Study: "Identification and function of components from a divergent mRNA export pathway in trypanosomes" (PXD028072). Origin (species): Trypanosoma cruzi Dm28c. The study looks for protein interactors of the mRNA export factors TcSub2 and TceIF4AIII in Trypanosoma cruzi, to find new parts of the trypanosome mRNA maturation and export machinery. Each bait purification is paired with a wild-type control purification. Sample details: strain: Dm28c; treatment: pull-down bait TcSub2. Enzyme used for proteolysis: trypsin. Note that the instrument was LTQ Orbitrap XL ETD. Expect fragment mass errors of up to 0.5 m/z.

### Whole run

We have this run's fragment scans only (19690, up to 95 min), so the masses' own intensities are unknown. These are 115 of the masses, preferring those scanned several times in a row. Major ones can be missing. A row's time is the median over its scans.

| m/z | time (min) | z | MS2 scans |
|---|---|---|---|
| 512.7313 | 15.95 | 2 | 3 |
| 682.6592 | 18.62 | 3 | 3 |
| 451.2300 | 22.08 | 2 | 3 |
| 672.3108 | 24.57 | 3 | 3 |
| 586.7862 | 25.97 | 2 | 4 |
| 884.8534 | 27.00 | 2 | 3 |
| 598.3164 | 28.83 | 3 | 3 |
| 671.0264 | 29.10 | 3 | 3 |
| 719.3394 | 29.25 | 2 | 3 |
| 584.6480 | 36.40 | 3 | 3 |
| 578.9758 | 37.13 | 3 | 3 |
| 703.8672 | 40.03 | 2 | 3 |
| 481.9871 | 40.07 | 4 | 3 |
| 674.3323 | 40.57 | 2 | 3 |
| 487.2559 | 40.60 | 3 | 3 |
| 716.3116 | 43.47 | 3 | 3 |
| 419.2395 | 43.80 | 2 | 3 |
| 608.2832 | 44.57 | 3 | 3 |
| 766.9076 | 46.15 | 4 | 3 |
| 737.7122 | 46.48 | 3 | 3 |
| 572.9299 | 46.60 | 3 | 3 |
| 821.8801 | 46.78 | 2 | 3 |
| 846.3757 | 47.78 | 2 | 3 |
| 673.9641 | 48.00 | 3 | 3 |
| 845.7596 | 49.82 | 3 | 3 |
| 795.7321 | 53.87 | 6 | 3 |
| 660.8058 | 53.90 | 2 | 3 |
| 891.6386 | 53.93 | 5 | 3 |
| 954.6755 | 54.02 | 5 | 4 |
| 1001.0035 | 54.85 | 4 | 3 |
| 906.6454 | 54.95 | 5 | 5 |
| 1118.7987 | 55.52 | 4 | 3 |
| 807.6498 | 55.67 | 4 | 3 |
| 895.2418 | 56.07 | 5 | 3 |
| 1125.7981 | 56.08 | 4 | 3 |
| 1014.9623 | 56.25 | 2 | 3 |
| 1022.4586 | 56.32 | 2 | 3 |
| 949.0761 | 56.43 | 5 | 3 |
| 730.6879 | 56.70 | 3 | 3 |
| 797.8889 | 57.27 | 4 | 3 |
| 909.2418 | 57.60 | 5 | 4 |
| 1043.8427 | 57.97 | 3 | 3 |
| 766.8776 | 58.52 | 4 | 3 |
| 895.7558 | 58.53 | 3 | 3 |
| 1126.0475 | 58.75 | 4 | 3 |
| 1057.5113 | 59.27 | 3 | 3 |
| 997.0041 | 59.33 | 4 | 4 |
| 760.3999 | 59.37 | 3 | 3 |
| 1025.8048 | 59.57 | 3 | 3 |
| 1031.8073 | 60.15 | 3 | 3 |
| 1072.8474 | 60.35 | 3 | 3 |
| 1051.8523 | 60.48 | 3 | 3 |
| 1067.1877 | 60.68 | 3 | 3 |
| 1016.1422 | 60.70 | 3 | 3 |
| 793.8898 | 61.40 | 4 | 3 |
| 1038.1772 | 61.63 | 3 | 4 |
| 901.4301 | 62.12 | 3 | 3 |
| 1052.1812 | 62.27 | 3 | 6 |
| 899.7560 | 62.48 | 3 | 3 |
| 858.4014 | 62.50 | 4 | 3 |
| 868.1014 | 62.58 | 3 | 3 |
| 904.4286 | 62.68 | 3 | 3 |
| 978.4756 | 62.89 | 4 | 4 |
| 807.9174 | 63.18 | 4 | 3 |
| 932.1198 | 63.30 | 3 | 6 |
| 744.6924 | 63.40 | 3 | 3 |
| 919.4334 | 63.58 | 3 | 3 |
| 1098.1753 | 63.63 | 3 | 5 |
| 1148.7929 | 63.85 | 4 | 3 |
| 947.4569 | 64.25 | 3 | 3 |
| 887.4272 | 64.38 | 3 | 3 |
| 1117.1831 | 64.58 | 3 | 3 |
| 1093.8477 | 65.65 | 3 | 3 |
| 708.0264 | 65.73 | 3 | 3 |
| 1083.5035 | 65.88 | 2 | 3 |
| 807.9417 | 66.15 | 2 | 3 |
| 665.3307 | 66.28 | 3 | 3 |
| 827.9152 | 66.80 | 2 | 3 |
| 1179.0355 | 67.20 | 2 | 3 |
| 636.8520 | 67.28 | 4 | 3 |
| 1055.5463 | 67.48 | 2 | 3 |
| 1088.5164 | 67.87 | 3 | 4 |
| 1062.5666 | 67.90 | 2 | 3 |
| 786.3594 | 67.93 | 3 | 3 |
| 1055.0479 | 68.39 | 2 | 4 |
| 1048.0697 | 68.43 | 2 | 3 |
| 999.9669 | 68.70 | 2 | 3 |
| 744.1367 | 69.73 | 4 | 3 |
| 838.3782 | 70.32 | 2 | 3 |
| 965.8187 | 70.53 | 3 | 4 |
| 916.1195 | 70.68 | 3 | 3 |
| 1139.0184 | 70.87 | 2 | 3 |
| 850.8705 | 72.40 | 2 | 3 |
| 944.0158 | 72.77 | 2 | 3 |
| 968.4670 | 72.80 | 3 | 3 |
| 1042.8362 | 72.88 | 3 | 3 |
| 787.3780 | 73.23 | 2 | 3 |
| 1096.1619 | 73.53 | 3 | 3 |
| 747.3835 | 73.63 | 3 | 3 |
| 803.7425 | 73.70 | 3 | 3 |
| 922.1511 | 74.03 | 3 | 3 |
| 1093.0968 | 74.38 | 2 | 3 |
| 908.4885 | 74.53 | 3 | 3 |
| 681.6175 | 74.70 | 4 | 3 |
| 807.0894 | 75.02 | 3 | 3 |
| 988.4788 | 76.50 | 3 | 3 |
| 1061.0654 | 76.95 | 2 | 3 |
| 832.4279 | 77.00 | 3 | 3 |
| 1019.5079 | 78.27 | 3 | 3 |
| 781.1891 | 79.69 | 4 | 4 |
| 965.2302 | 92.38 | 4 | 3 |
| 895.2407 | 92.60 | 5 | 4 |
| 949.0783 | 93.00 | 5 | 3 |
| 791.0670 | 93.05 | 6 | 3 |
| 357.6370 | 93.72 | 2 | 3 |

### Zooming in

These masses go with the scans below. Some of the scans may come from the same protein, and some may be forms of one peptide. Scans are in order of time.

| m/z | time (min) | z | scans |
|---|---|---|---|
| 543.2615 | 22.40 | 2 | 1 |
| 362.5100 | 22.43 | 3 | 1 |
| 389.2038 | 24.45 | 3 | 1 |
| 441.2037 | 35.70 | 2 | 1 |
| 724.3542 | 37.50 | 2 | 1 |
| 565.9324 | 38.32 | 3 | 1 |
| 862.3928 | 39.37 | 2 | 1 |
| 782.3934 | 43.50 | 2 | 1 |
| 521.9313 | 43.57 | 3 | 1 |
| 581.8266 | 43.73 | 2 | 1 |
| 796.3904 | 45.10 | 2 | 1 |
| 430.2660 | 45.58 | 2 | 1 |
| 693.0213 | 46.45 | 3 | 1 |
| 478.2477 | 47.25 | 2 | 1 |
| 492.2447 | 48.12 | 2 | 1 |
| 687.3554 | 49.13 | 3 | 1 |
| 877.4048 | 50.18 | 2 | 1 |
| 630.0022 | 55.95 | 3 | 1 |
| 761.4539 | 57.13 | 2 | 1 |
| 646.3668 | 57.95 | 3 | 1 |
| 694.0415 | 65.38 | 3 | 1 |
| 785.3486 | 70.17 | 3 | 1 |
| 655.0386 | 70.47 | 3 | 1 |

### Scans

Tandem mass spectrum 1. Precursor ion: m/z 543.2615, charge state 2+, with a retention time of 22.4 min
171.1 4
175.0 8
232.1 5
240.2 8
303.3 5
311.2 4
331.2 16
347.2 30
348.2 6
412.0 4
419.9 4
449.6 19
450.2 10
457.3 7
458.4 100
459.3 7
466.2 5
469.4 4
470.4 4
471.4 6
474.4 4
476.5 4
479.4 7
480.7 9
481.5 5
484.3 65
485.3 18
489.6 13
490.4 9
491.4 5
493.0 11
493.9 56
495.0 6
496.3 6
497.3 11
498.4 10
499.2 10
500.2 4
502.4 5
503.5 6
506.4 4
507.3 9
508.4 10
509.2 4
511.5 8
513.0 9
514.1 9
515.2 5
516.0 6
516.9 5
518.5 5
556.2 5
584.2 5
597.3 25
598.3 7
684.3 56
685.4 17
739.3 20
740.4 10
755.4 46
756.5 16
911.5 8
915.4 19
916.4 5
Top candidate: VAC[Carbamidomethyl]ASIHGDR
Match probability: 99%
From: Probable eukaryotic initiation factor 4A (TCDM_00483, V5BS80)
Peak annotations:
| m/z | ion |
|---|---|
| 171.1 | b2+ |
| 175.0 | y1+ |
| 303.3 | a3+ |
| 331.2 | b3+ |
| 347.2 | y3+ |
| 458.4 | y8++ |
| 466.2 | y4-H2O+ |
| 484.3 | y4+ |
| 485.3 | y4+ M+1 |
| 493.9 | y9++ |
| 584.2 | b6-H2O+ |
| 597.3 | y5+ |
| 598.3 | y5+ M+1 |
| 684.3 | y6+ |
| 685.4 | y6+ M+1 |
| 739.3 | b7+ |
| 740.4 | b7+ M+1 |
| 755.4 | y7+ |
| 756.5 | y7+ M+1 |
| 911.5 | b9+ |
| 915.4 | y8+ |
| 916.4 | y8+ M+1 |

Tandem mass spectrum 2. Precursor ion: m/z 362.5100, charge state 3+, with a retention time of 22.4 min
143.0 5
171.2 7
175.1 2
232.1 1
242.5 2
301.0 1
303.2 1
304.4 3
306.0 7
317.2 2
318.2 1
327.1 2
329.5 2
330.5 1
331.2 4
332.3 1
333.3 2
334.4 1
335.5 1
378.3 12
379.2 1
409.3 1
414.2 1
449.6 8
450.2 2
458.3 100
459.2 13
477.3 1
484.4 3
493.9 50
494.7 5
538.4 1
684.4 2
The same neutral mass as scan 1, in a different charge state and at about the same time. The peaks in common include scan 1's b2+, b3+, y1+, y4+, y6+, y8++ and y9++.
Top candidate: VAC[Carbamidomethyl]ASIHGDR
Match probability: 99%
From: Probable eukaryotic initiation factor 4A (TCDM_00483, V5BS80)
Peak annotations:
| m/z | ion |
|---|---|
| 171.2 | b2+ |
| 175.1 | y1+ |
| 306.0 | y8+++ |
| 331.2 | b3+ |
| 378.3 | y7++ |
| 449.6 | y8-H2O++ or y8-NH3++ |
| 458.3 | y8++ |
| 484.4 | y4+ |
| 493.9 | y9++ |
| 684.4 | y6+ |

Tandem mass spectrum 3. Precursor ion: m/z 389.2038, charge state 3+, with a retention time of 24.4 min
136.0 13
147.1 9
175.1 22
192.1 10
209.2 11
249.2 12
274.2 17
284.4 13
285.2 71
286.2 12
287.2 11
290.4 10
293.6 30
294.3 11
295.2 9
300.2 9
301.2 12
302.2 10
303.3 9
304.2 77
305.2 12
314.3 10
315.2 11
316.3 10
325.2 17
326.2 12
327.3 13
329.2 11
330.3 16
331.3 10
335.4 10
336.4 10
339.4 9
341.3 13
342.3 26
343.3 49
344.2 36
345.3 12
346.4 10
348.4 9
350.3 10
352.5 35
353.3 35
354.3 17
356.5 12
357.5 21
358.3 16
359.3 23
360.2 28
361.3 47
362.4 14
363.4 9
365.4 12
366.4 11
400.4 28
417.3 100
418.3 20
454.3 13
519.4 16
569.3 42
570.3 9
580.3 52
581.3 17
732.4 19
Top candidate: KRDADYLER
Match probability: 99%
From: Probable eukaryotic initiation factor 4A (TCDM_00483, V5BS80)
Peak annotations:
| m/z | ion |
|---|---|
| 136.0 | imm. Y |
| 175.1 | y1+ |
| 285.2 | b2+ |
| 293.6 | b5++ |
| 304.2 | y2+ |
| 348.4 | y5++ |
| 417.3 | y3+ |
| 418.3 | y3+ M+1 |
| 519.4 | y8++ |
| 580.3 | y4+ |
| 581.3 | y4+ M+1 |

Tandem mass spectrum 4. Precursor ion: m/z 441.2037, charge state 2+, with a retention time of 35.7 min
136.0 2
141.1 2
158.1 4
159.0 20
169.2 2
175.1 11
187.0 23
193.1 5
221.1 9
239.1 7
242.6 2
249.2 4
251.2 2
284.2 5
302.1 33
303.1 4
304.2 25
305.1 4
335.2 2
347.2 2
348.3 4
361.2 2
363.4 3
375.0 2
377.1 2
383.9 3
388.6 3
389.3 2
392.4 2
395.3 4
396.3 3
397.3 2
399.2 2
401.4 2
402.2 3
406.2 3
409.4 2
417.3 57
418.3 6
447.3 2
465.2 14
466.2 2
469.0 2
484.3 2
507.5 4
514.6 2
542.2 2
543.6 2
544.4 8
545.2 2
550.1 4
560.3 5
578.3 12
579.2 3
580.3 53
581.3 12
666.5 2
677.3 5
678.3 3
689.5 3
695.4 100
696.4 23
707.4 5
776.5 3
Against scan 3, this peptide measures about 284.20 Da lighter. Shared peaks include scan 3's y1+, y2+, y3+ and y4+.
Top candidate: DADYLER
Match probability: 99%
From: Probable eukaryotic initiation factor 4A (TCDM_00483, V5BS80)
Peak annotations:
| m/z | ion |
|---|---|
| 136.0 | imm. Y |
| 158.1 | y1-NH3+ |
| 159.0 | a2+ |
| 175.1 | y1+ |
| 187.0 | b2+ |
| 284.2 | b3-H2O+ |
| 302.1 | b3+ |
| 304.2 | y2+ |
| 399.2 | y3-H2O+ |
| 417.3 | y3+ |
| 418.3 | y3+ M+1 |
| 465.2 | b4+ |
| 466.2 | b4+ M+1 |
| 560.3 | b5-H2O+ |
| 578.3 | b5+ |
| 579.2 | b5+ M+1 |
| 580.3 | y4+ |
| 581.3 | y4+ M+1 |
| 677.3 | y5-H2O+ |
| 695.4 | y5+ |
| 696.4 | y5+ M+1 |
| 707.4 | b6+ |

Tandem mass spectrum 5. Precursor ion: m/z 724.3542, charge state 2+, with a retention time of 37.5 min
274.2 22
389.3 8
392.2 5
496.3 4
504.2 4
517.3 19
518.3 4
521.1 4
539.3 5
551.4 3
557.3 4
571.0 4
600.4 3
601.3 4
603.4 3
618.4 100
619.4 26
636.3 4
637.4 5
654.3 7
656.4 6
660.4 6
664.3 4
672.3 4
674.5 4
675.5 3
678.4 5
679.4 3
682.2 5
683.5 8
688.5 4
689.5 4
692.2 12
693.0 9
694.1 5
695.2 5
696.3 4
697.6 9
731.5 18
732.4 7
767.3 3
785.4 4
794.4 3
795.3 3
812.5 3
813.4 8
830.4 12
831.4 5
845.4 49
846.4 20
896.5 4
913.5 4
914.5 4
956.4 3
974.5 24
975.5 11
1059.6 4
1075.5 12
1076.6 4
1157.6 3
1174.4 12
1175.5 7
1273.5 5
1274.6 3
Top candidate: VGS[Formyl]TTENITQDVR
Match probability: 45%
Next best: VGST[Formyl]TENITQDVR, 30%; [Formyl]-VGSTTENITQDVR, 15%
The site of the modification is ambiguous.
From: Probable eukaryotic initiation factor 4A (TCDM_00483, V5BS80)
Peak annotations for the first candidate:
| m/z | ion |
|---|---|
| 274.2 | y2+ |
| 389.3 | y3+ |
| 517.3 | y4+ |
| 518.3 | y4+ M+1 |
| 601.3 | y5-NH3+ |
| 603.4 | b6+ |
| 618.4 | y5+ |
| 619.4 | y5+ M+1 |
| 731.5 | y6+ |
| 732.4 | y6+ M+1 |
| 813.4 | b8-NH3+ |
| 830.4 | b8+ |
| 831.4 | b8+ M+1 |
| 845.4 | y7+ |
| 846.4 | y7+ M+1 |
| 913.5 | b9-H2O+ |
| 956.4 | y8-H2O+ |
| 974.5 | y8+ |
| 975.5 | y8+ M+1 |
| 1059.6 | b10+ |
| 1075.5 | y9+ |
| 1076.6 | y9+ M+1 |
| 1174.4 | b11+ |
| 1175.5 | b11+ M+1 |

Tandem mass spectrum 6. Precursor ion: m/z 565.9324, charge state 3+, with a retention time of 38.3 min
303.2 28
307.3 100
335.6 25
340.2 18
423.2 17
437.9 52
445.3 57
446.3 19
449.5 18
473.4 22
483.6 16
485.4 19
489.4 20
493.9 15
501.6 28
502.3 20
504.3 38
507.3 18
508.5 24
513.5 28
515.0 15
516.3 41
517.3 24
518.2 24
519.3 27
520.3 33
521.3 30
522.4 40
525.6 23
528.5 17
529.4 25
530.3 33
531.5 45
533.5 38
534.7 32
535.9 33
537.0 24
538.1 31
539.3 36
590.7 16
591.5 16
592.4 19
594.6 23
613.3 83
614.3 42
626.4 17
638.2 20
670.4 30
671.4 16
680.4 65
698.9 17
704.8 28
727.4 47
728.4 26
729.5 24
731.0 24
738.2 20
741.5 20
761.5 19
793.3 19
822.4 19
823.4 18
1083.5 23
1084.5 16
Top candidate: GYGGSSAGGGAFGGPAGNVR
Match probability: 99%
From: Probable eukaryotic initiation factor 4A (TCDM_00483, V5BS80)
Peak annotations:
| m/z | ion |
|---|---|
| 307.3 | y6++ |
| 437.9 | y9++ |
| 445.3 | y4+ |
| 446.3 | y4+ M+1 |
| 473.4 | y10++ |
| 485.4 | b12++ |
| 516.3 | y5+ |
| 530.3 | y12++ |
| 533.5 | b14-H2O++ |
| 590.7 | b15++ |
| 594.6 | y14++ |
| 613.3 | y6+ |
| 614.3 | y6+ M+1 |
| 626.4 | b16++ |
| 670.4 | y7+ |
| 671.4 | y7+ M+1 |
| 727.4 | y8+ |
| 728.4 | y8+ M+1 |
| 761.5 | b19++ |
| 822.4 | b11+ |
| 1083.5 | b14+ |
| 1084.5 | b14+ M+1 |

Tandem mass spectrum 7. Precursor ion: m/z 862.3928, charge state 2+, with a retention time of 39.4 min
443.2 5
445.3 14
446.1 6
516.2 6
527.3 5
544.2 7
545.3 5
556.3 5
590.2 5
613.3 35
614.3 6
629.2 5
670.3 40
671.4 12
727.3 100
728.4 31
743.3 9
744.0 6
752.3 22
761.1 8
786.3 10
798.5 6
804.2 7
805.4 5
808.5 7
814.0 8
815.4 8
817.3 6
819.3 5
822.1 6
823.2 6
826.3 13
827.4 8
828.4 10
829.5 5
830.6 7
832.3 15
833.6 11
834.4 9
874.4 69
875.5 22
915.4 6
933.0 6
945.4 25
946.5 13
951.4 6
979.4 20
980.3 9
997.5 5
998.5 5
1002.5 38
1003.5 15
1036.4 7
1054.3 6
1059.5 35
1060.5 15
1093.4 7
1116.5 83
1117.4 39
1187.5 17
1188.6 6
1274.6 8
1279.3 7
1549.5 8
Relative to scan 6, this peptide measures about 28.00 Da heavier. The peaks in common include that scan's y4+, y5+, y6+, y7+ and y8+.
Top candidate: GYGGS[Formyl]SAGGGAFGGPAGNVR
Match probability: 70%
Next best: GYGGSS[Formyl]AGGGAFGGPAGNVR, 15%
The site of the modification is ambiguous.
From: Probable eukaryotic initiation factor 4A (TCDM_00483, V5BS80)
Peak annotations for the first candidate:
| m/z | ion |
|---|---|
| 445.3 | y4+ |
| 516.2 | y5+ |
| 590.2 | b7-H2O+ |
| 613.3 | y6+ |
| 614.3 | y6+ M+1 |
| 670.3 | y7+ |
| 671.4 | y7+ M+1 |
| 727.3 | y8+ |
| 728.4 | y8+ M+1 |
| 743.3 | y18-H2O++ |
| 752.3 | y18++ |
| 832.3 | b11-H2O+ |
| 874.4 | y9+ |
| 875.5 | y9+ M+1 |
| 945.4 | y10+ |
| 946.5 | y10+ M+1 |
| 979.4 | b12-H2O+ |
| 980.3 | b12-H2O+ M+1 |
| 997.5 | b12+ |
| 1002.5 | y11+ |
| 1003.5 | y11+ M+1 |
| 1036.4 | b13-H2O+ |
| 1054.3 | b13+ |
| 1059.5 | y12+ |
| 1060.5 | y12+ M+1 |
| 1093.4 | b14-H2O+ |
| 1116.5 | y13+ |
| 1117.4 | y13+ M+1 |
| 1187.5 | y14+ |
| 1188.6 | y14+ M+1 |
| 1274.6 | y15+ |
| 1549.5 | b19+ |

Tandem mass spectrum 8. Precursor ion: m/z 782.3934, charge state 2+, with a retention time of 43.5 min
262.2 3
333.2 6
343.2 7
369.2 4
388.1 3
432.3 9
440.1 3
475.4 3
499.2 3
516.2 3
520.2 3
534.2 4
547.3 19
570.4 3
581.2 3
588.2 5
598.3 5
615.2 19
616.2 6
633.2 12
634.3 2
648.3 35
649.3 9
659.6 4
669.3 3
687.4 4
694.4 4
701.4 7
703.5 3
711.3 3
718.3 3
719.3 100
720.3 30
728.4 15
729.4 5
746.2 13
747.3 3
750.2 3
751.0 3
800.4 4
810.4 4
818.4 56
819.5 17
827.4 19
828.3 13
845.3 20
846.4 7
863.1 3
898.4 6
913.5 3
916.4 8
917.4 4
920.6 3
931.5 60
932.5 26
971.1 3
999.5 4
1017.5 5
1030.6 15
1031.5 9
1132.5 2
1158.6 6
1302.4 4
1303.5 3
Top candidate: SASC[Carbamidomethyl]QVLVATDVASR
Match probability: 99%
From: Probable eukaryotic initiation factor 4A (TCDM_00483, V5BS80)
Peak annotations:
| m/z | ion |
|---|---|
| 262.2 | y2+ |
| 333.2 | y3+ |
| 388.1 | b4-H2O+ |
| 432.3 | y4+ |
| 516.2 | b5-H2O+ |
| 534.2 | b5+ |
| 547.3 | y5+ |
| 615.2 | b6-H2O+ |
| 633.2 | b6+ |
| 634.3 | b6+ M+1 |
| 648.3 | y6+ |
| 649.3 | y6+ M+1 |
| 718.3 | a7+ |
| 719.3 | y7+ |
| 720.3 | y7+ M+1 |
| 728.4 | b7-H2O+ |
| 746.2 | b7+ |
| 747.3 | b7+ M+1 |
| 800.4 | y8-H2O+ |
| 818.4 | y8+ |
| 819.5 | y8+ M+1 |
| 827.4 | b8-H2O+ |
| 845.3 | b8+ |
| 846.4 | b8+ M+1 |
| 898.4 | b9-H2O+ |
| 913.5 | y9-H2O+ |
| 916.4 | b9+ |
| 917.4 | b9+ M+1 |
| 931.5 | y9+ |
| 932.5 | y9+ M+1 |
| 999.5 | b10-H2O+ |
| 1017.5 | b10+ |
| 1030.6 | y10+ |
| 1031.5 | y10+ M+1 |
| 1132.5 | b11+ |
| 1158.6 | y11+ |
| 1302.4 | b13+ |
| 1303.5 | b13+ M+1 |

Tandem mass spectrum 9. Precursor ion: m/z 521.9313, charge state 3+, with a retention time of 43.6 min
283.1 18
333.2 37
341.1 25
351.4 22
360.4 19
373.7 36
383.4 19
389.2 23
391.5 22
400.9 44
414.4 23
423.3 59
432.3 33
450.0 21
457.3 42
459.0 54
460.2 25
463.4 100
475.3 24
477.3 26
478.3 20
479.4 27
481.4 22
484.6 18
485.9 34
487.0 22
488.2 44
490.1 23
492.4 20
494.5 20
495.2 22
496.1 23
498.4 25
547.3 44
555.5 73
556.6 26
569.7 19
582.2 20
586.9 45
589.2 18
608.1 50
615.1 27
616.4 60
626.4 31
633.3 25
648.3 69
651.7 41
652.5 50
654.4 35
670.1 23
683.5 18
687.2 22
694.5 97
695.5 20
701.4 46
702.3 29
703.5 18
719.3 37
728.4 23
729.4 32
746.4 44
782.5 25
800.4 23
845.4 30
The same neutral mass as scan 8, at another charge and at about the same time. The peaks in common include scan 8's b6+, b7+, b8+, y3+, y4+, y5+, y6+ and y7+.
Top candidate: SASC[Carbamidomethyl]QVLVATDVASR
Match probability: 99%
From: Probable eukaryotic initiation factor 4A (TCDM_00483, V5BS80)
Peak annotations:
| m/z | ion |
|---|---|
| 333.2 | y3+ |
| 360.4 | y7++ |
| 373.7 | b7++ |
| 423.3 | b8++ |
| 432.3 | y4+ |
| 459.0 | b9++ |
| 547.3 | y5+ |
| 616.4 | b12++ |
| 633.3 | b6+ |
| 648.3 | y6+ |
| 651.7 | b13++ |
| 719.3 | y7+ |
| 746.4 | b7+ |
| 845.4 | b8+ |

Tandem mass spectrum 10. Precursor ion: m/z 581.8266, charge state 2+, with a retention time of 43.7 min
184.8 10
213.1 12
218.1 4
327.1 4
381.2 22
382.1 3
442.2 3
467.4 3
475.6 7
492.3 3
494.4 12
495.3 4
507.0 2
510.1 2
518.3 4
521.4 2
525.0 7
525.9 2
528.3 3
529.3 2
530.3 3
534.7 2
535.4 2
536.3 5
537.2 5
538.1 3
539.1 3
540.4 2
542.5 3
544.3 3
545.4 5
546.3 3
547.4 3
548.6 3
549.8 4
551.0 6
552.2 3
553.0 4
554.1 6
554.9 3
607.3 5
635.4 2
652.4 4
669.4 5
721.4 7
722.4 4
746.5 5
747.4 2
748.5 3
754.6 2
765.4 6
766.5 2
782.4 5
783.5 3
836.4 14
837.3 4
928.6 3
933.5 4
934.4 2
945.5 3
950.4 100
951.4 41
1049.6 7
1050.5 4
Top candidate: IVNDNLLYAK
Match probability: 99%
From: Nucleolar protein (TCDM_03142, V5BK67)
Peak annotations:
| m/z | ion |
|---|---|
| 213.1 | b2+ |
| 218.1 | y2+ |
| 327.1 | b3+ |
| 381.2 | y3+ |
| 382.1 | y3+ M+1 |
| 442.2 | b4+ |
| 494.4 | y4+ |
| 495.3 | y4+ M+1 |
| 607.3 | y5+ |
| 652.4 | b6-NH3+ |
| 669.4 | b6+ |
| 721.4 | y6+ |
| 722.4 | y6+ M+1 |
| 765.4 | b7-NH3+ |
| 766.5 | b7-NH3+ M+1 |
| 782.4 | b7+ |
| 836.4 | y7+ |
| 837.3 | y7+ M+1 |
| 933.5 | y8-NH3+ |
| 934.4 | y8-NH3+ M+1 |
| 945.5 | b8+ |
| 950.4 | y8+ |
| 951.4 | y8+ M+1 |
| 1049.6 | y9+ |
| 1050.5 | y9+ M+1 |

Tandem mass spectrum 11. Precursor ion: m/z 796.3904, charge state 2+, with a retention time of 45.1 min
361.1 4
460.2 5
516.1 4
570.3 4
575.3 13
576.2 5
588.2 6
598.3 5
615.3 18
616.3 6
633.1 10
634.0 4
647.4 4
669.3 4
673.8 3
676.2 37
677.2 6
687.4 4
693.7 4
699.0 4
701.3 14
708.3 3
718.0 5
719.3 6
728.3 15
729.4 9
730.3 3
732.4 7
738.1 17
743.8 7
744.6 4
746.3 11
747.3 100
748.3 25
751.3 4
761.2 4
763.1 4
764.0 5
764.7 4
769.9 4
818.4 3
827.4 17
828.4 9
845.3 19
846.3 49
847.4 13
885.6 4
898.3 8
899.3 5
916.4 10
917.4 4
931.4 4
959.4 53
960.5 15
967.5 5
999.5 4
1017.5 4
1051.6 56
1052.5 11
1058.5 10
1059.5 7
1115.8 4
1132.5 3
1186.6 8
Relative to scan 8, the neutral mass is about 27.99 Da heavier. Recurring here: scan 8's b6+, b7+, b8+, b9+, b10+ and b11+. Moved by the same mass: that scan's y3+ to 361.1, y4+ to 460.2, y5+ to 575.3, y6+ to 676.2, y7+ to 747.3.
Top candidate: SASC[Carbamidomethyl]QVLVATDVAS[Formyl]R
Match probability: 85%
From: Probable eukaryotic initiation factor 4A (TCDM_00483, V5BS80)
Peak annotations:
| m/z | ion |
|---|---|
| 361.1 | y3+ |
| 460.2 | y4+ |
| 516.1 | b5-H2O+ |
| 575.3 | y5+ |
| 576.2 | y5+ M+1 |
| 615.3 | b6-H2O+ |
| 633.1 | b6+ |
| 634.0 | b6+ M+1 |
| 673.8 | y12++ |
| 676.2 | y6+ |
| 677.2 | y6+ M+1 |
| 728.3 | b7-H2O+ |
| 729.4 | b7-H2O+ M+1 |
| 746.3 | b7+ |
| 747.3 | y7+ |
| 748.3 | y7+ M+1 |
| 827.4 | b8-H2O+ |
| 845.3 | b8+ |
| 846.3 | y8+ |
| 847.4 | y8+ M+1 |
| 898.3 | b9-H2O+ |
| 916.4 | b9+ |
| 917.4 | b9+ M+1 |
| 959.4 | y9+ |
| 960.5 | y9+ M+1 |
| 999.5 | b10-H2O+ |
| 1017.5 | b10+ |
| 1058.5 | y10+ |
| 1059.5 | y10+ M+1 |
| 1132.5 | b11+ |
| 1186.6 | y11+ |

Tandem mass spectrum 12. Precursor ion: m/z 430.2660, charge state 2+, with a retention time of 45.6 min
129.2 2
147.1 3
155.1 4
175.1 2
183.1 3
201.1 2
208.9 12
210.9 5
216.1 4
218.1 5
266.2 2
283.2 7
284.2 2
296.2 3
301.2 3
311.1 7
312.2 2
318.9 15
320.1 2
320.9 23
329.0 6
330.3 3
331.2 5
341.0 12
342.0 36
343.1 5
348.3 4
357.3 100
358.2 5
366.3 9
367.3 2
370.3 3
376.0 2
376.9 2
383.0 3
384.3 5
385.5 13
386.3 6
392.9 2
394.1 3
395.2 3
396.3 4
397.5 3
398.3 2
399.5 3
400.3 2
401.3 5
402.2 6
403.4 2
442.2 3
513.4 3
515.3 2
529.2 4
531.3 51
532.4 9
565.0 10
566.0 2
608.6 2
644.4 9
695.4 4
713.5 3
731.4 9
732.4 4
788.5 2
Top candidate: AGSLLSLAK
Match probability: 99%
From: Nucleolar protein (TCDM_03142, V5BK67)
Peak annotations:
| m/z | ion |
|---|---|
| 147.1 | y1+ |
| 201.1 | y2-NH3+ |
| 216.1 | b3+ |
| 218.1 | y2+ |
| 301.2 | a4+ |
| 311.1 | b4-H2O+ |
| 331.2 | y3+ |
| 357.3 | y7-H2O++ |
| 366.3 | y7++ |
| 401.3 | y4-NH3+ |
| 442.2 | b5+ |
| 529.2 | b6+ |
| 531.3 | y5+ |
| 532.4 | y5+ M+1 |
| 644.4 | y6+ |
| 695.4 | b8-H2O+ |
| 731.4 | y7+ |
| 732.4 | y7+ M+1 |
| 788.5 | y8+ |

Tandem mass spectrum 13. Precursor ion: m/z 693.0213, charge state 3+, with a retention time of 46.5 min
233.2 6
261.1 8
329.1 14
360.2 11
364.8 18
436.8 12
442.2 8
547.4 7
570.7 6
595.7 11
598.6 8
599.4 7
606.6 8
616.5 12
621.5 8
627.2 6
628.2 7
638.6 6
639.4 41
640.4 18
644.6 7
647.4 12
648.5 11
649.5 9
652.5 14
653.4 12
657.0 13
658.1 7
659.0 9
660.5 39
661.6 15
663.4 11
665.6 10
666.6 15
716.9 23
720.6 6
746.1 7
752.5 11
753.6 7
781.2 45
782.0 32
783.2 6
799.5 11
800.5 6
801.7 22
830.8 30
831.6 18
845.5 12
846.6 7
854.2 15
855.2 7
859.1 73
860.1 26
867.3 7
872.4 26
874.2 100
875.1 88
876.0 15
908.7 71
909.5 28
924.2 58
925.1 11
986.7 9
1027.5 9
Top candidate: M[Oxidation]LVDYNKPNLPDLGQQSK with an M+1 precursor
Match probability: 98%
From: Squalene monooxygenase (TCDM_04105, V5BRL1)
Peak annotations:
| m/z | ion |
|---|---|
| 233.2 | a2+ |
| 261.1 | b2+ |
| 360.2 | b3+ |
| 547.4 | y5+ |
| 660.5 | y6+ |
| 661.6 | y6+ M+1 |
| 752.5 | b6+ |
| 801.7 | y14++ |
| 859.1 | y15++ |
| 872.4 | y8+ |
| 908.7 | y16++ |

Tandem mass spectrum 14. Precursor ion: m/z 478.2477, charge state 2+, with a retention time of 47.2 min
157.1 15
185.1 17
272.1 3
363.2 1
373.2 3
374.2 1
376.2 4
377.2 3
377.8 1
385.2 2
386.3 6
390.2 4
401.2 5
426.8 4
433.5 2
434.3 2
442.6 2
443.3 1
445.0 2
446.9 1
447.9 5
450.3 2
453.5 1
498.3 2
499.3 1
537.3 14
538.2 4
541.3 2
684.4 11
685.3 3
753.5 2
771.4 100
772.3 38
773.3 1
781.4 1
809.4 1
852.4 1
Top candidate: AISFFNEK
Match probability: 99%
From: Probable eukaryotic initiation factor 4A (TCDM_00483, V5BS80)
Peak annotations:
| m/z | ion |
|---|---|
| 157.1 | a2+ |
| 185.1 | b2+ |
| 272.1 | b3+ |
| 373.2 | y3-NH3+ |
| 386.3 | y6++ |
| 390.2 | y3+ |
| 401.2 | b4-H2O+ |
| 537.3 | y4+ |
| 538.2 | y4+ M+1 |
| 684.4 | y5+ |
| 685.3 | y5+ M+1 |
| 771.4 | y6+ |
| 772.3 | y6+ M+1 |
| 809.4 | b7+ |

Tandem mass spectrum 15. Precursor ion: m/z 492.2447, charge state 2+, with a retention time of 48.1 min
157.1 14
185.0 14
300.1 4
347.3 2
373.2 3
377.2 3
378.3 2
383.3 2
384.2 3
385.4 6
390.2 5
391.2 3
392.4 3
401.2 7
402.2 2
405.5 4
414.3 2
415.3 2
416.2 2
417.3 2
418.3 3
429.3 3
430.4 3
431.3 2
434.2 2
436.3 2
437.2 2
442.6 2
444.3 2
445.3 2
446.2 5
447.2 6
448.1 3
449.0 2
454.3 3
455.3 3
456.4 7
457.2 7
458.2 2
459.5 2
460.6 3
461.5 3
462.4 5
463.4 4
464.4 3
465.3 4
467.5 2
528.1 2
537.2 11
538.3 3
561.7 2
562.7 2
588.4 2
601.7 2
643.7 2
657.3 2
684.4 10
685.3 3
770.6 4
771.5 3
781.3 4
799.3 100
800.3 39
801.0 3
Relative to scan 14, this peptide measures about 27.99 Da heavier. Recurring here: that scan's b2+, y3+, y4+ and y5+. Moved by the same mass: that scan's b3+ to 300.1, y6+ to 799.3.
Top candidate: AIS[Formyl]FFNEK
Match probability: 90%
From: Probable eukaryotic initiation factor 4A (TCDM_00483, V5BS80)
Peak annotations:
| m/z | ion |
|---|---|
| 157.1 | a2+ |
| 185.0 | b2+ |
| 300.1 | b3+ |
| 373.2 | y3-NH3+ |
| 390.2 | y3+ |
| 429.3 | b4-H2O+ |
| 447.2 | b4+ |
| 537.2 | y4+ |
| 538.3 | y4+ M+1 |
| 684.4 | y5+ |
| 685.3 | y5+ M+1 |
| 781.3 | y6-H2O+ |
| 799.3 | y6+ |
| 800.3 | y6+ M+1 |

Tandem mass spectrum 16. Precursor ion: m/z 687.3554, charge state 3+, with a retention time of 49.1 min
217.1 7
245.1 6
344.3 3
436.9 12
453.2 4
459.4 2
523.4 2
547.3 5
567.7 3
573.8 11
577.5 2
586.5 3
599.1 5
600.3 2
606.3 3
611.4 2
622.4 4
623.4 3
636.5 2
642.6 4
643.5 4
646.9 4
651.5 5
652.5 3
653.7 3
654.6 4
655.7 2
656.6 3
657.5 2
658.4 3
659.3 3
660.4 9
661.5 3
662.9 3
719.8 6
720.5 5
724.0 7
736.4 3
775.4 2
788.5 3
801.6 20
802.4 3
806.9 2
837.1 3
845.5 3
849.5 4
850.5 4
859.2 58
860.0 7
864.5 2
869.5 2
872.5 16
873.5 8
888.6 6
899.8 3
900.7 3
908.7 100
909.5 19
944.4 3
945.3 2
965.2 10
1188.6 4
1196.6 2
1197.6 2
Top candidate: MLVDYNKPNLPDLGQQSK
Match probability: 99%
From: Squalene monooxygenase (TCDM_04105, V5BRL1)
Peak annotations:
| m/z | ion |
|---|---|
| 245.1 | b2+ |
| 344.3 | b3+ |
| 436.9 | y8++ |
| 459.4 | b4+ |
| 547.3 | y5+ |
| 622.4 | b5+ |
| 660.4 | y6+ |
| 661.5 | y6+ M+1 |
| 662.9 | y12++ |
| 736.4 | b6+ |
| 775.4 | y7+ |
| 801.6 | y14++ |
| 859.2 | y15++ |
| 864.5 | b7+ |
| 872.5 | y8+ |
| 873.5 | y8+ M+1 |
| 908.7 | y16++ |
| 965.2 | y17++ |
| 1188.6 | b10+ |
| 1196.6 | y11+ |
| 1197.6 | y11+ M+1 |

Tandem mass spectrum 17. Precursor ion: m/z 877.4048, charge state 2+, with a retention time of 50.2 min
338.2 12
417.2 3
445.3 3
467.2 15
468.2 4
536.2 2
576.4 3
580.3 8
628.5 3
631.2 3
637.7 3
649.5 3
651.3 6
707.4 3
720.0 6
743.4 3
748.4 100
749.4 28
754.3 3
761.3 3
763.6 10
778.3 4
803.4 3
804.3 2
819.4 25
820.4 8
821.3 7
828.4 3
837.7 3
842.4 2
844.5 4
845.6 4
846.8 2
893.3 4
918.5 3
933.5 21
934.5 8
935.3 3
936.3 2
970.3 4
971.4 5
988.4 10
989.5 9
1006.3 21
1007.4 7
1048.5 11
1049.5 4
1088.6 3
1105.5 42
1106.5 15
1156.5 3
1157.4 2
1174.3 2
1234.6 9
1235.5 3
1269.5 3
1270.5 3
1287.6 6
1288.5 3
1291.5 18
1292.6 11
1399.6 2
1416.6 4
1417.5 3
Top candidate: IDSFGEGDNAPALEYR
Match probability: 99%
From: Nucleolar protein (TCDM_03142, V5BK67)
Peak annotations:
| m/z | ion |
|---|---|
| 338.2 | y2+ |
| 445.3 | b4-H2O+ |
| 467.2 | y3+ |
| 468.2 | y3+ M+1 |
| 580.3 | y4+ |
| 631.2 | b6-H2O+ |
| 651.3 | y5+ |
| 720.0 | y13++ |
| 748.4 | y6+ |
| 749.4 | y6+ M+1 |
| 763.6 | y14++ |
| 803.4 | b8-H2O+ |
| 819.4 | y7+ |
| 820.4 | y7+ M+1 |
| 933.5 | y8+ |
| 934.5 | y8+ M+1 |
| 988.4 | b10-H2O+ |
| 1006.3 | b10+ |
| 1007.4 | b10+ M+1 |
| 1048.5 | y9+ |
| 1049.5 | y9+ M+1 |
| 1105.5 | y10+ |
| 1106.5 | y10+ M+1 |
| 1156.5 | b12-H2O+ |
| 1157.4 | b12-H2O+ M+1 |
| 1234.6 | y11+ |
| 1235.5 | y11+ M+1 |
| 1269.5 | b13-H2O+ |
| 1270.5 | b13-NH3+ |
| 1287.6 | b13+ |
| 1288.5 | b13+ M+1 |
| 1291.5 | y12+ |
| 1292.6 | y12+ M+1 |
| 1399.6 | b14-NH3+ |
| 1416.6 | b14+ |
| 1417.5 | b14+ M+1 |

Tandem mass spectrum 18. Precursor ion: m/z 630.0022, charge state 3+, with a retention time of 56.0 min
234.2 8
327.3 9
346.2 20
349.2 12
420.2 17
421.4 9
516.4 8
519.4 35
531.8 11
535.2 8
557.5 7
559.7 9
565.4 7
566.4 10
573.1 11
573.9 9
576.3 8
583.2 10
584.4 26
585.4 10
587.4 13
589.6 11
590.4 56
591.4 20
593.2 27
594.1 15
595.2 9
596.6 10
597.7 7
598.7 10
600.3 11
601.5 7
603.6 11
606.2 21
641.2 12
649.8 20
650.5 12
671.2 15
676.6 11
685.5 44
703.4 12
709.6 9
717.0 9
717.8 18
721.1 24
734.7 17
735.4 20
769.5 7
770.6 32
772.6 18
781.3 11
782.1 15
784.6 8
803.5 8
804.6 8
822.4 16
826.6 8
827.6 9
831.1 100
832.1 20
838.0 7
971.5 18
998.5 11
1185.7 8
Top candidate: NLVEKEITEELAVADSK
Match probability: 99%
From: Nucleolar protein (TCDM_03142, V5BK67)
Peak annotations:
| m/z | ion |
|---|---|
| 234.2 | y2+ |
| 327.3 | b3+ |
| 349.2 | y3+ |
| 420.2 | y4+ |
| 519.4 | y5+ |
| 531.8 | y10++ |
| 566.4 | b5-H2O+ |
| 584.4 | b5+ |
| 585.4 | b5+ M+1 |
| 590.4 | y6+ |
| 591.4 | y6+ M+1 |
| 593.2 | b10++ |
| 649.8 | b11++ |
| 676.6 | b12-H2O++ |
| 685.5 | b12++ |
| 703.4 | y7+ |
| 717.0 | y13++ |
| 770.6 | b14++ |
| 772.6 | y14-H2O++ |
| 781.3 | y14++ |
| 826.6 | b7+ |
| 831.1 | y15++ |
| 1185.7 | b10+ |

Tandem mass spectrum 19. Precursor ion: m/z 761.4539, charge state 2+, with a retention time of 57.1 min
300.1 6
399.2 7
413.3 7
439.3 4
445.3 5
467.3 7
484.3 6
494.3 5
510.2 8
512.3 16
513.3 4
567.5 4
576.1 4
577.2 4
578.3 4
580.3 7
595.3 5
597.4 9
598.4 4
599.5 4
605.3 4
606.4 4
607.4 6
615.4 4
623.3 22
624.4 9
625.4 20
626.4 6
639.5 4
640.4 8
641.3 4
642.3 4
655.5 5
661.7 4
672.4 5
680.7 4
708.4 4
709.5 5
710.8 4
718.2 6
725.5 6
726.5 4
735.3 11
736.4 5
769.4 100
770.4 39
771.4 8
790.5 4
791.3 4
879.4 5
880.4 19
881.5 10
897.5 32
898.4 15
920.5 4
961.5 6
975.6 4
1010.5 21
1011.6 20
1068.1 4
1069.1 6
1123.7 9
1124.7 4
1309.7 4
Top candidate: IVGELLQPGGINALK
Match probability: 99%
From: Squalene monooxygenase (TCDM_04105, V5BRL1)
Peak annotations:
| m/z | ion |
|---|---|
| 399.2 | b4+ |
| 445.3 | y4+ |
| 484.3 | a5+ |
| 494.3 | b5-H2O+ |
| 512.3 | b5+ |
| 513.3 | b5+ M+1 |
| 597.4 | a6+ or y6-H2O+ |
| 607.4 | b6-H2O+ |
| 615.4 | y6+ |
| 625.4 | b6+ |
| 626.4 | b6+ M+1 |
| 672.4 | y7+ |
| 735.3 | b7-H2O+ |
| 769.4 | y8+ |
| 770.4 | y8+ M+1 |
| 880.4 | y9-NH3+ |
| 881.5 | y9-NH3+ M+1 |
| 897.5 | y9+ |
| 898.4 | y9+ M+1 |
| 1010.5 | y10+ |
| 1123.7 | y11+ |
| 1124.7 | y11+ M+1 |
| 1309.7 | y13+ |

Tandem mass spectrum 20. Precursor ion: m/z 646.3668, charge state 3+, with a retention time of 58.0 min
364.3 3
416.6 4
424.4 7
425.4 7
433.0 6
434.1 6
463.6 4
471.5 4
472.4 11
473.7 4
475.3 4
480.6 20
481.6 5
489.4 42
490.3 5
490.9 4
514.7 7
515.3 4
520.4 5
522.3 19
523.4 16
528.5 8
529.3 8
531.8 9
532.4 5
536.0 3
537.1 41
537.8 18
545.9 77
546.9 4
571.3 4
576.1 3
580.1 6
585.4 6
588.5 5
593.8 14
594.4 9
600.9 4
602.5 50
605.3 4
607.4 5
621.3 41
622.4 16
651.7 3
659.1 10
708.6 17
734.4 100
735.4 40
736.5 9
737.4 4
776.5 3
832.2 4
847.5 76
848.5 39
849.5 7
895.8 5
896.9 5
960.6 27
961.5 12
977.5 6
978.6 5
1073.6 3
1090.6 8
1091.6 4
Top candidate: ILHENQNQLILVFVEK
Match probability: 50%
Next best: LLHENQNQLILVFVEK, 50%
These differ only by I and L, which have the same mass.
From: Probable eukaryotic initiation factor 4A (TCDM_00483, V5BS80)
Peak annotations for the first candidate:
| m/z | ion |
|---|---|
| 364.3 | b3+ |
| 475.3 | b4-H2O+ |
| 489.4 | b8++ |
| 522.3 | y4+ |
| 545.9 | b9++ |
| 602.5 | b10++ |
| 607.4 | b5+ |
| 621.3 | y5+ |
| 622.4 | y5+ M+1 |
| 659.1 | b11++ |
| 708.6 | b12++ |
| 734.4 | y6+ |
| 847.5 | y7+ |
| 848.5 | y7+ M+1 |
| 960.6 | y8+ |
| 961.5 | y8+ M+1 |
| 977.5 | b8+ |
| 1090.6 | b9+ |
| 1091.6 | b9+ M+1 |

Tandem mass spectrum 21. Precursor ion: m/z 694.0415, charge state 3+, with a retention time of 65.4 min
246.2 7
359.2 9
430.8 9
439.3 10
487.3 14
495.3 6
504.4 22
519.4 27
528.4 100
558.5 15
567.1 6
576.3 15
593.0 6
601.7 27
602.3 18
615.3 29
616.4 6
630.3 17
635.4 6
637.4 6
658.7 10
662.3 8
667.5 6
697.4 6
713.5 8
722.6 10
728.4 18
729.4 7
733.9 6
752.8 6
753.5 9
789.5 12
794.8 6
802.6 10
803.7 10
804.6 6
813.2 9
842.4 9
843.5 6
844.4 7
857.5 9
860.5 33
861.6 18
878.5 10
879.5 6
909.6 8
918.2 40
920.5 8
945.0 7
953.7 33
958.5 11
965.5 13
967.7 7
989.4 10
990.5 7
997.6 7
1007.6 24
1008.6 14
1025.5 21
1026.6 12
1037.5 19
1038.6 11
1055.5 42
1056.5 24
Top candidate: QTLLYSATFPTEIQQLAR
Match probability: 99%
From: Probable eukaryotic initiation factor 4A (TCDM_00483, V5BS80)
Peak annotations:
| m/z | ion |
|---|---|
| 246.2 | y2+ |
| 359.2 | y3+ |
| 439.3 | b4-NH3+ |
| 487.3 | y4+ |
| 504.4 | b9-H2O++ |
| 519.4 | y9-H2O++ |
| 528.4 | y9++ |
| 601.7 | y10++ |
| 615.3 | y5+ |
| 616.4 | y5+ M+1 |
| 728.4 | y6+ |
| 729.4 | y6+ M+1 |
| 813.2 | y14++ |
| 857.5 | y7+ |
| 860.5 | b8-H2O+ or y15-H2O++ |
| 878.5 | b8+ |
| 879.5 | b8+ M+1 |
| 918.2 | b16++ |
| 953.7 | b17++ |
| 958.5 | y8+ |
| 1025.5 | b9+ |
| 1026.6 | b9+ M+1 |
| 1037.5 | y9-H2O+ |
| 1038.6 | y9-H2O+ M+1 |
| 1055.5 | y9+ |
| 1056.5 | y9+ M+1 |

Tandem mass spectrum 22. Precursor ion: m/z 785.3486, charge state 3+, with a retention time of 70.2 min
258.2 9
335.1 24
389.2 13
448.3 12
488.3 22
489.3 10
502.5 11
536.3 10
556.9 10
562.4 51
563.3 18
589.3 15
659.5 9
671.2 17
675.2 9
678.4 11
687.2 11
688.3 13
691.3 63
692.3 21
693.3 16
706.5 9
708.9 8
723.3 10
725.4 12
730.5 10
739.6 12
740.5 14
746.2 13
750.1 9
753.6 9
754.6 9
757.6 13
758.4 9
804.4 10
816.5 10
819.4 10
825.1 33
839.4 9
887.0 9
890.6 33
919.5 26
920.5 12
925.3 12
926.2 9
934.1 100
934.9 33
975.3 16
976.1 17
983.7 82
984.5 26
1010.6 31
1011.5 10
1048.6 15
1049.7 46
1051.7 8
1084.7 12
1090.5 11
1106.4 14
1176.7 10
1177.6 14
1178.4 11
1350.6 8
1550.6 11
Top candidate: DAAMVSMGTEIAEEDIENIC[Carbamidomethyl]R
Match probability: 99%
From: Nucleolar protein (TCDM_03142, V5BK67)
Peak annotations:
| m/z | ion |
|---|---|
| 258.2 | b3+ |
| 335.1 | y2+ |
| 389.2 | b4+ |
| 448.3 | y3+ |
| 488.3 | b5+ |
| 562.4 | y4+ |
| 563.3 | y4+ M+1 |
| 589.3 | b12++ or y9++ |
| 688.3 | b7-H2O+ |
| 691.3 | y5+ |
| 692.3 | y5+ M+1 |
| 706.5 | b7+ |
| 746.2 | y12++ |
| 804.4 | y6+ |
| 825.1 | y14++ |
| 890.6 | y15++ |
| 919.5 | y7+ |
| 920.5 | y7+ M+1 |
| 934.1 | y16++ |
| 983.7 | y17++ |
| 1010.6 | b19++ |
| 1048.6 | y8+ |
| 1084.7 | y19++ |
| 1090.5 | b20++ |
| 1106.4 | b11+ |
| 1177.6 | y9+ or b12+ |
| 1550.6 | b15+ |

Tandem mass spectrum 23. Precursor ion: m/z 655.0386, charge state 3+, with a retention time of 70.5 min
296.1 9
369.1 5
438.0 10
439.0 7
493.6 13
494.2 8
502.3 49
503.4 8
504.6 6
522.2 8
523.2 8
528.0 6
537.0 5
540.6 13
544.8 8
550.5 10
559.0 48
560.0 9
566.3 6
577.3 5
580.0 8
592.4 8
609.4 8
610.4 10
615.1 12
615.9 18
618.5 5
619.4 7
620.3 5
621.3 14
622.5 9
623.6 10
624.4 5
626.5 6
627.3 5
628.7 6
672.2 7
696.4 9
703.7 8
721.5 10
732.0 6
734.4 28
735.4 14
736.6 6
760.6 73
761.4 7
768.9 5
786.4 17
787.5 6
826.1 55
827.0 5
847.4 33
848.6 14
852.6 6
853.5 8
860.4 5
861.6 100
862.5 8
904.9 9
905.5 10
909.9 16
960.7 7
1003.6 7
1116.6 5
Top candidate: [Delta:H(2)C(2)]-ILHENQNQLILVFVEK
Match probability: 40%
Next best: [Delta:H(2)C(2)]-LLHENQNQLILVFVEK, 40%
These differ only by I and L, which have the same mass.
From: Probable eukaryotic initiation factor 4A (TCDM_00483, V5BS80), if the peptide is right
Peak annotations for the first candidate:
| m/z | ion |
|---|---|
| 502.3 | b8++ |
| 522.2 | y4+ |
| 544.8 | y9++ |
| 559.0 | b9++ |
| 615.1 | b10++ or b5-H2O+ |
| 621.3 | y5+ |
| 721.5 | b12++ |
| 734.4 | y6+ |
| 735.4 | y6+ M+1 |
| 847.4 | y7+ |
| 848.6 | y7+ M+1 |
| 960.7 | y8+ |
| 1003.6 | b8+ |
| 1116.6 | b9+ |

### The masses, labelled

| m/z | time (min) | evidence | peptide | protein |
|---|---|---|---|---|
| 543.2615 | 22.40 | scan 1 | VAC[Carbamidomethyl]ASIHGDR | Probable eukaryotic initiation factor 4A (V5BS80) |
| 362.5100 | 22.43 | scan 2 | VAC[Carbamidomethyl]ASIHGDR | Probable eukaryotic initiation factor 4A (V5BS80) |
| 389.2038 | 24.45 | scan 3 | KRDADYLER | Probable eukaryotic initiation factor 4A (V5BS80) |
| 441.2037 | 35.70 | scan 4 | DADYLER | Probable eukaryotic initiation factor 4A (V5BS80) |
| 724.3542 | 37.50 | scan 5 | VGS[Formyl]TTENITQDVR (site uncertain) | Probable eukaryotic initiation factor 4A (V5BS80) |
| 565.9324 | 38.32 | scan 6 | GYGGSSAGGGAFGGPAGNVR | Probable eukaryotic initiation factor 4A (V5BS80) |
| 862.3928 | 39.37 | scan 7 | GYGGS[Formyl]SAGGGAFGGPAGNVR (site uncertain) | Probable eukaryotic initiation factor 4A (V5BS80) |
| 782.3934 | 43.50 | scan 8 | SASC[Carbamidomethyl]QVLVATDVASR | Probable eukaryotic initiation factor 4A (V5BS80) |
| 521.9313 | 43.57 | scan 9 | SASC[Carbamidomethyl]QVLVATDVASR | Probable eukaryotic initiation factor 4A (V5BS80) |
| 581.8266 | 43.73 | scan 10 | IVNDNLLYAK | Nucleolar protein (V5BK67) |
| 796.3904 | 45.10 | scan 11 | SASC[Carbamidomethyl]QVLVATDVAS[Formyl]R | Probable eukaryotic initiation factor 4A (V5BS80) |
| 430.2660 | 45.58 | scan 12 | AGSLLSLAK | Nucleolar protein (V5BK67) |
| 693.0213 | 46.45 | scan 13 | M[Oxidation]LVDYNKPNLPDLGQQSK with an M+1 precursor | Squalene monooxygenase (V5BRL1) |
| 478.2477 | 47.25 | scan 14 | AISFFNEK | Probable eukaryotic initiation factor 4A (V5BS80) |
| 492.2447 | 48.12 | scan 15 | AIS[Formyl]FFNEK | Probable eukaryotic initiation factor 4A (V5BS80) |
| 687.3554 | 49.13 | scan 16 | MLVDYNKPNLPDLGQQSK | Squalene monooxygenase (V5BRL1) |
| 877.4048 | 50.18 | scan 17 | IDSFGEGDNAPALEYR | Nucleolar protein (V5BK67) |
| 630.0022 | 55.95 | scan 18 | NLVEKEITEELAVADSK | Nucleolar protein (V5BK67) |
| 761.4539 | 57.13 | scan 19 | IVGELLQPGGINALK | Squalene monooxygenase (V5BRL1) |
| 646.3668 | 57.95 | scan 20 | ILHENQNQLILVFVEK (I or L uncertain) | Probable eukaryotic initiation factor 4A (V5BS80) |
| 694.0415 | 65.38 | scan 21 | QTLLYSATFPTEIQQLAR | Probable eukaryotic initiation factor 4A (V5BS80) |
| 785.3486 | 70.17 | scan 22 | DAAMVSMGTEIAEEDIENIC[Carbamidomethyl]R | Nucleolar protein (V5BK67) |
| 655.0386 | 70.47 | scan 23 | [Delta:H(2)C(2)]-ILHENQNQLILVFVEK (only a guess) | Probable eukaryotic initiation factor 4A (V5BS80), if the peptide is right |

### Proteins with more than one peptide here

- Scans 1, 2, 3, 4, 5, 6, 7, 8, 9, 11, 14, 15, 20 and 21: 9 peptides of Probable eukaryotic initiation factor 4A (TCDM_00483, V5BS80). These scans cover residues 322-339, 353-365, 379-403, 410-419, 433-447, 485-492 and 603-622 of its 631 residues. Scan 23 may belong here too.
- Scans 10, 12, 17, 18 and 22: 5 peptides of Nucleolar protein (TCDM_03142, V5BK67). These scans cover residues 59-75, 179-188, 218-238, 284-292 and 354-369 of its 434 residues.
- Scans 13, 16 and 19: 2 peptides of Squalene monooxygenase (TCDM_04105, V5BRL1). These scans cover residues 73-87 and 280-297 of its 572 residues.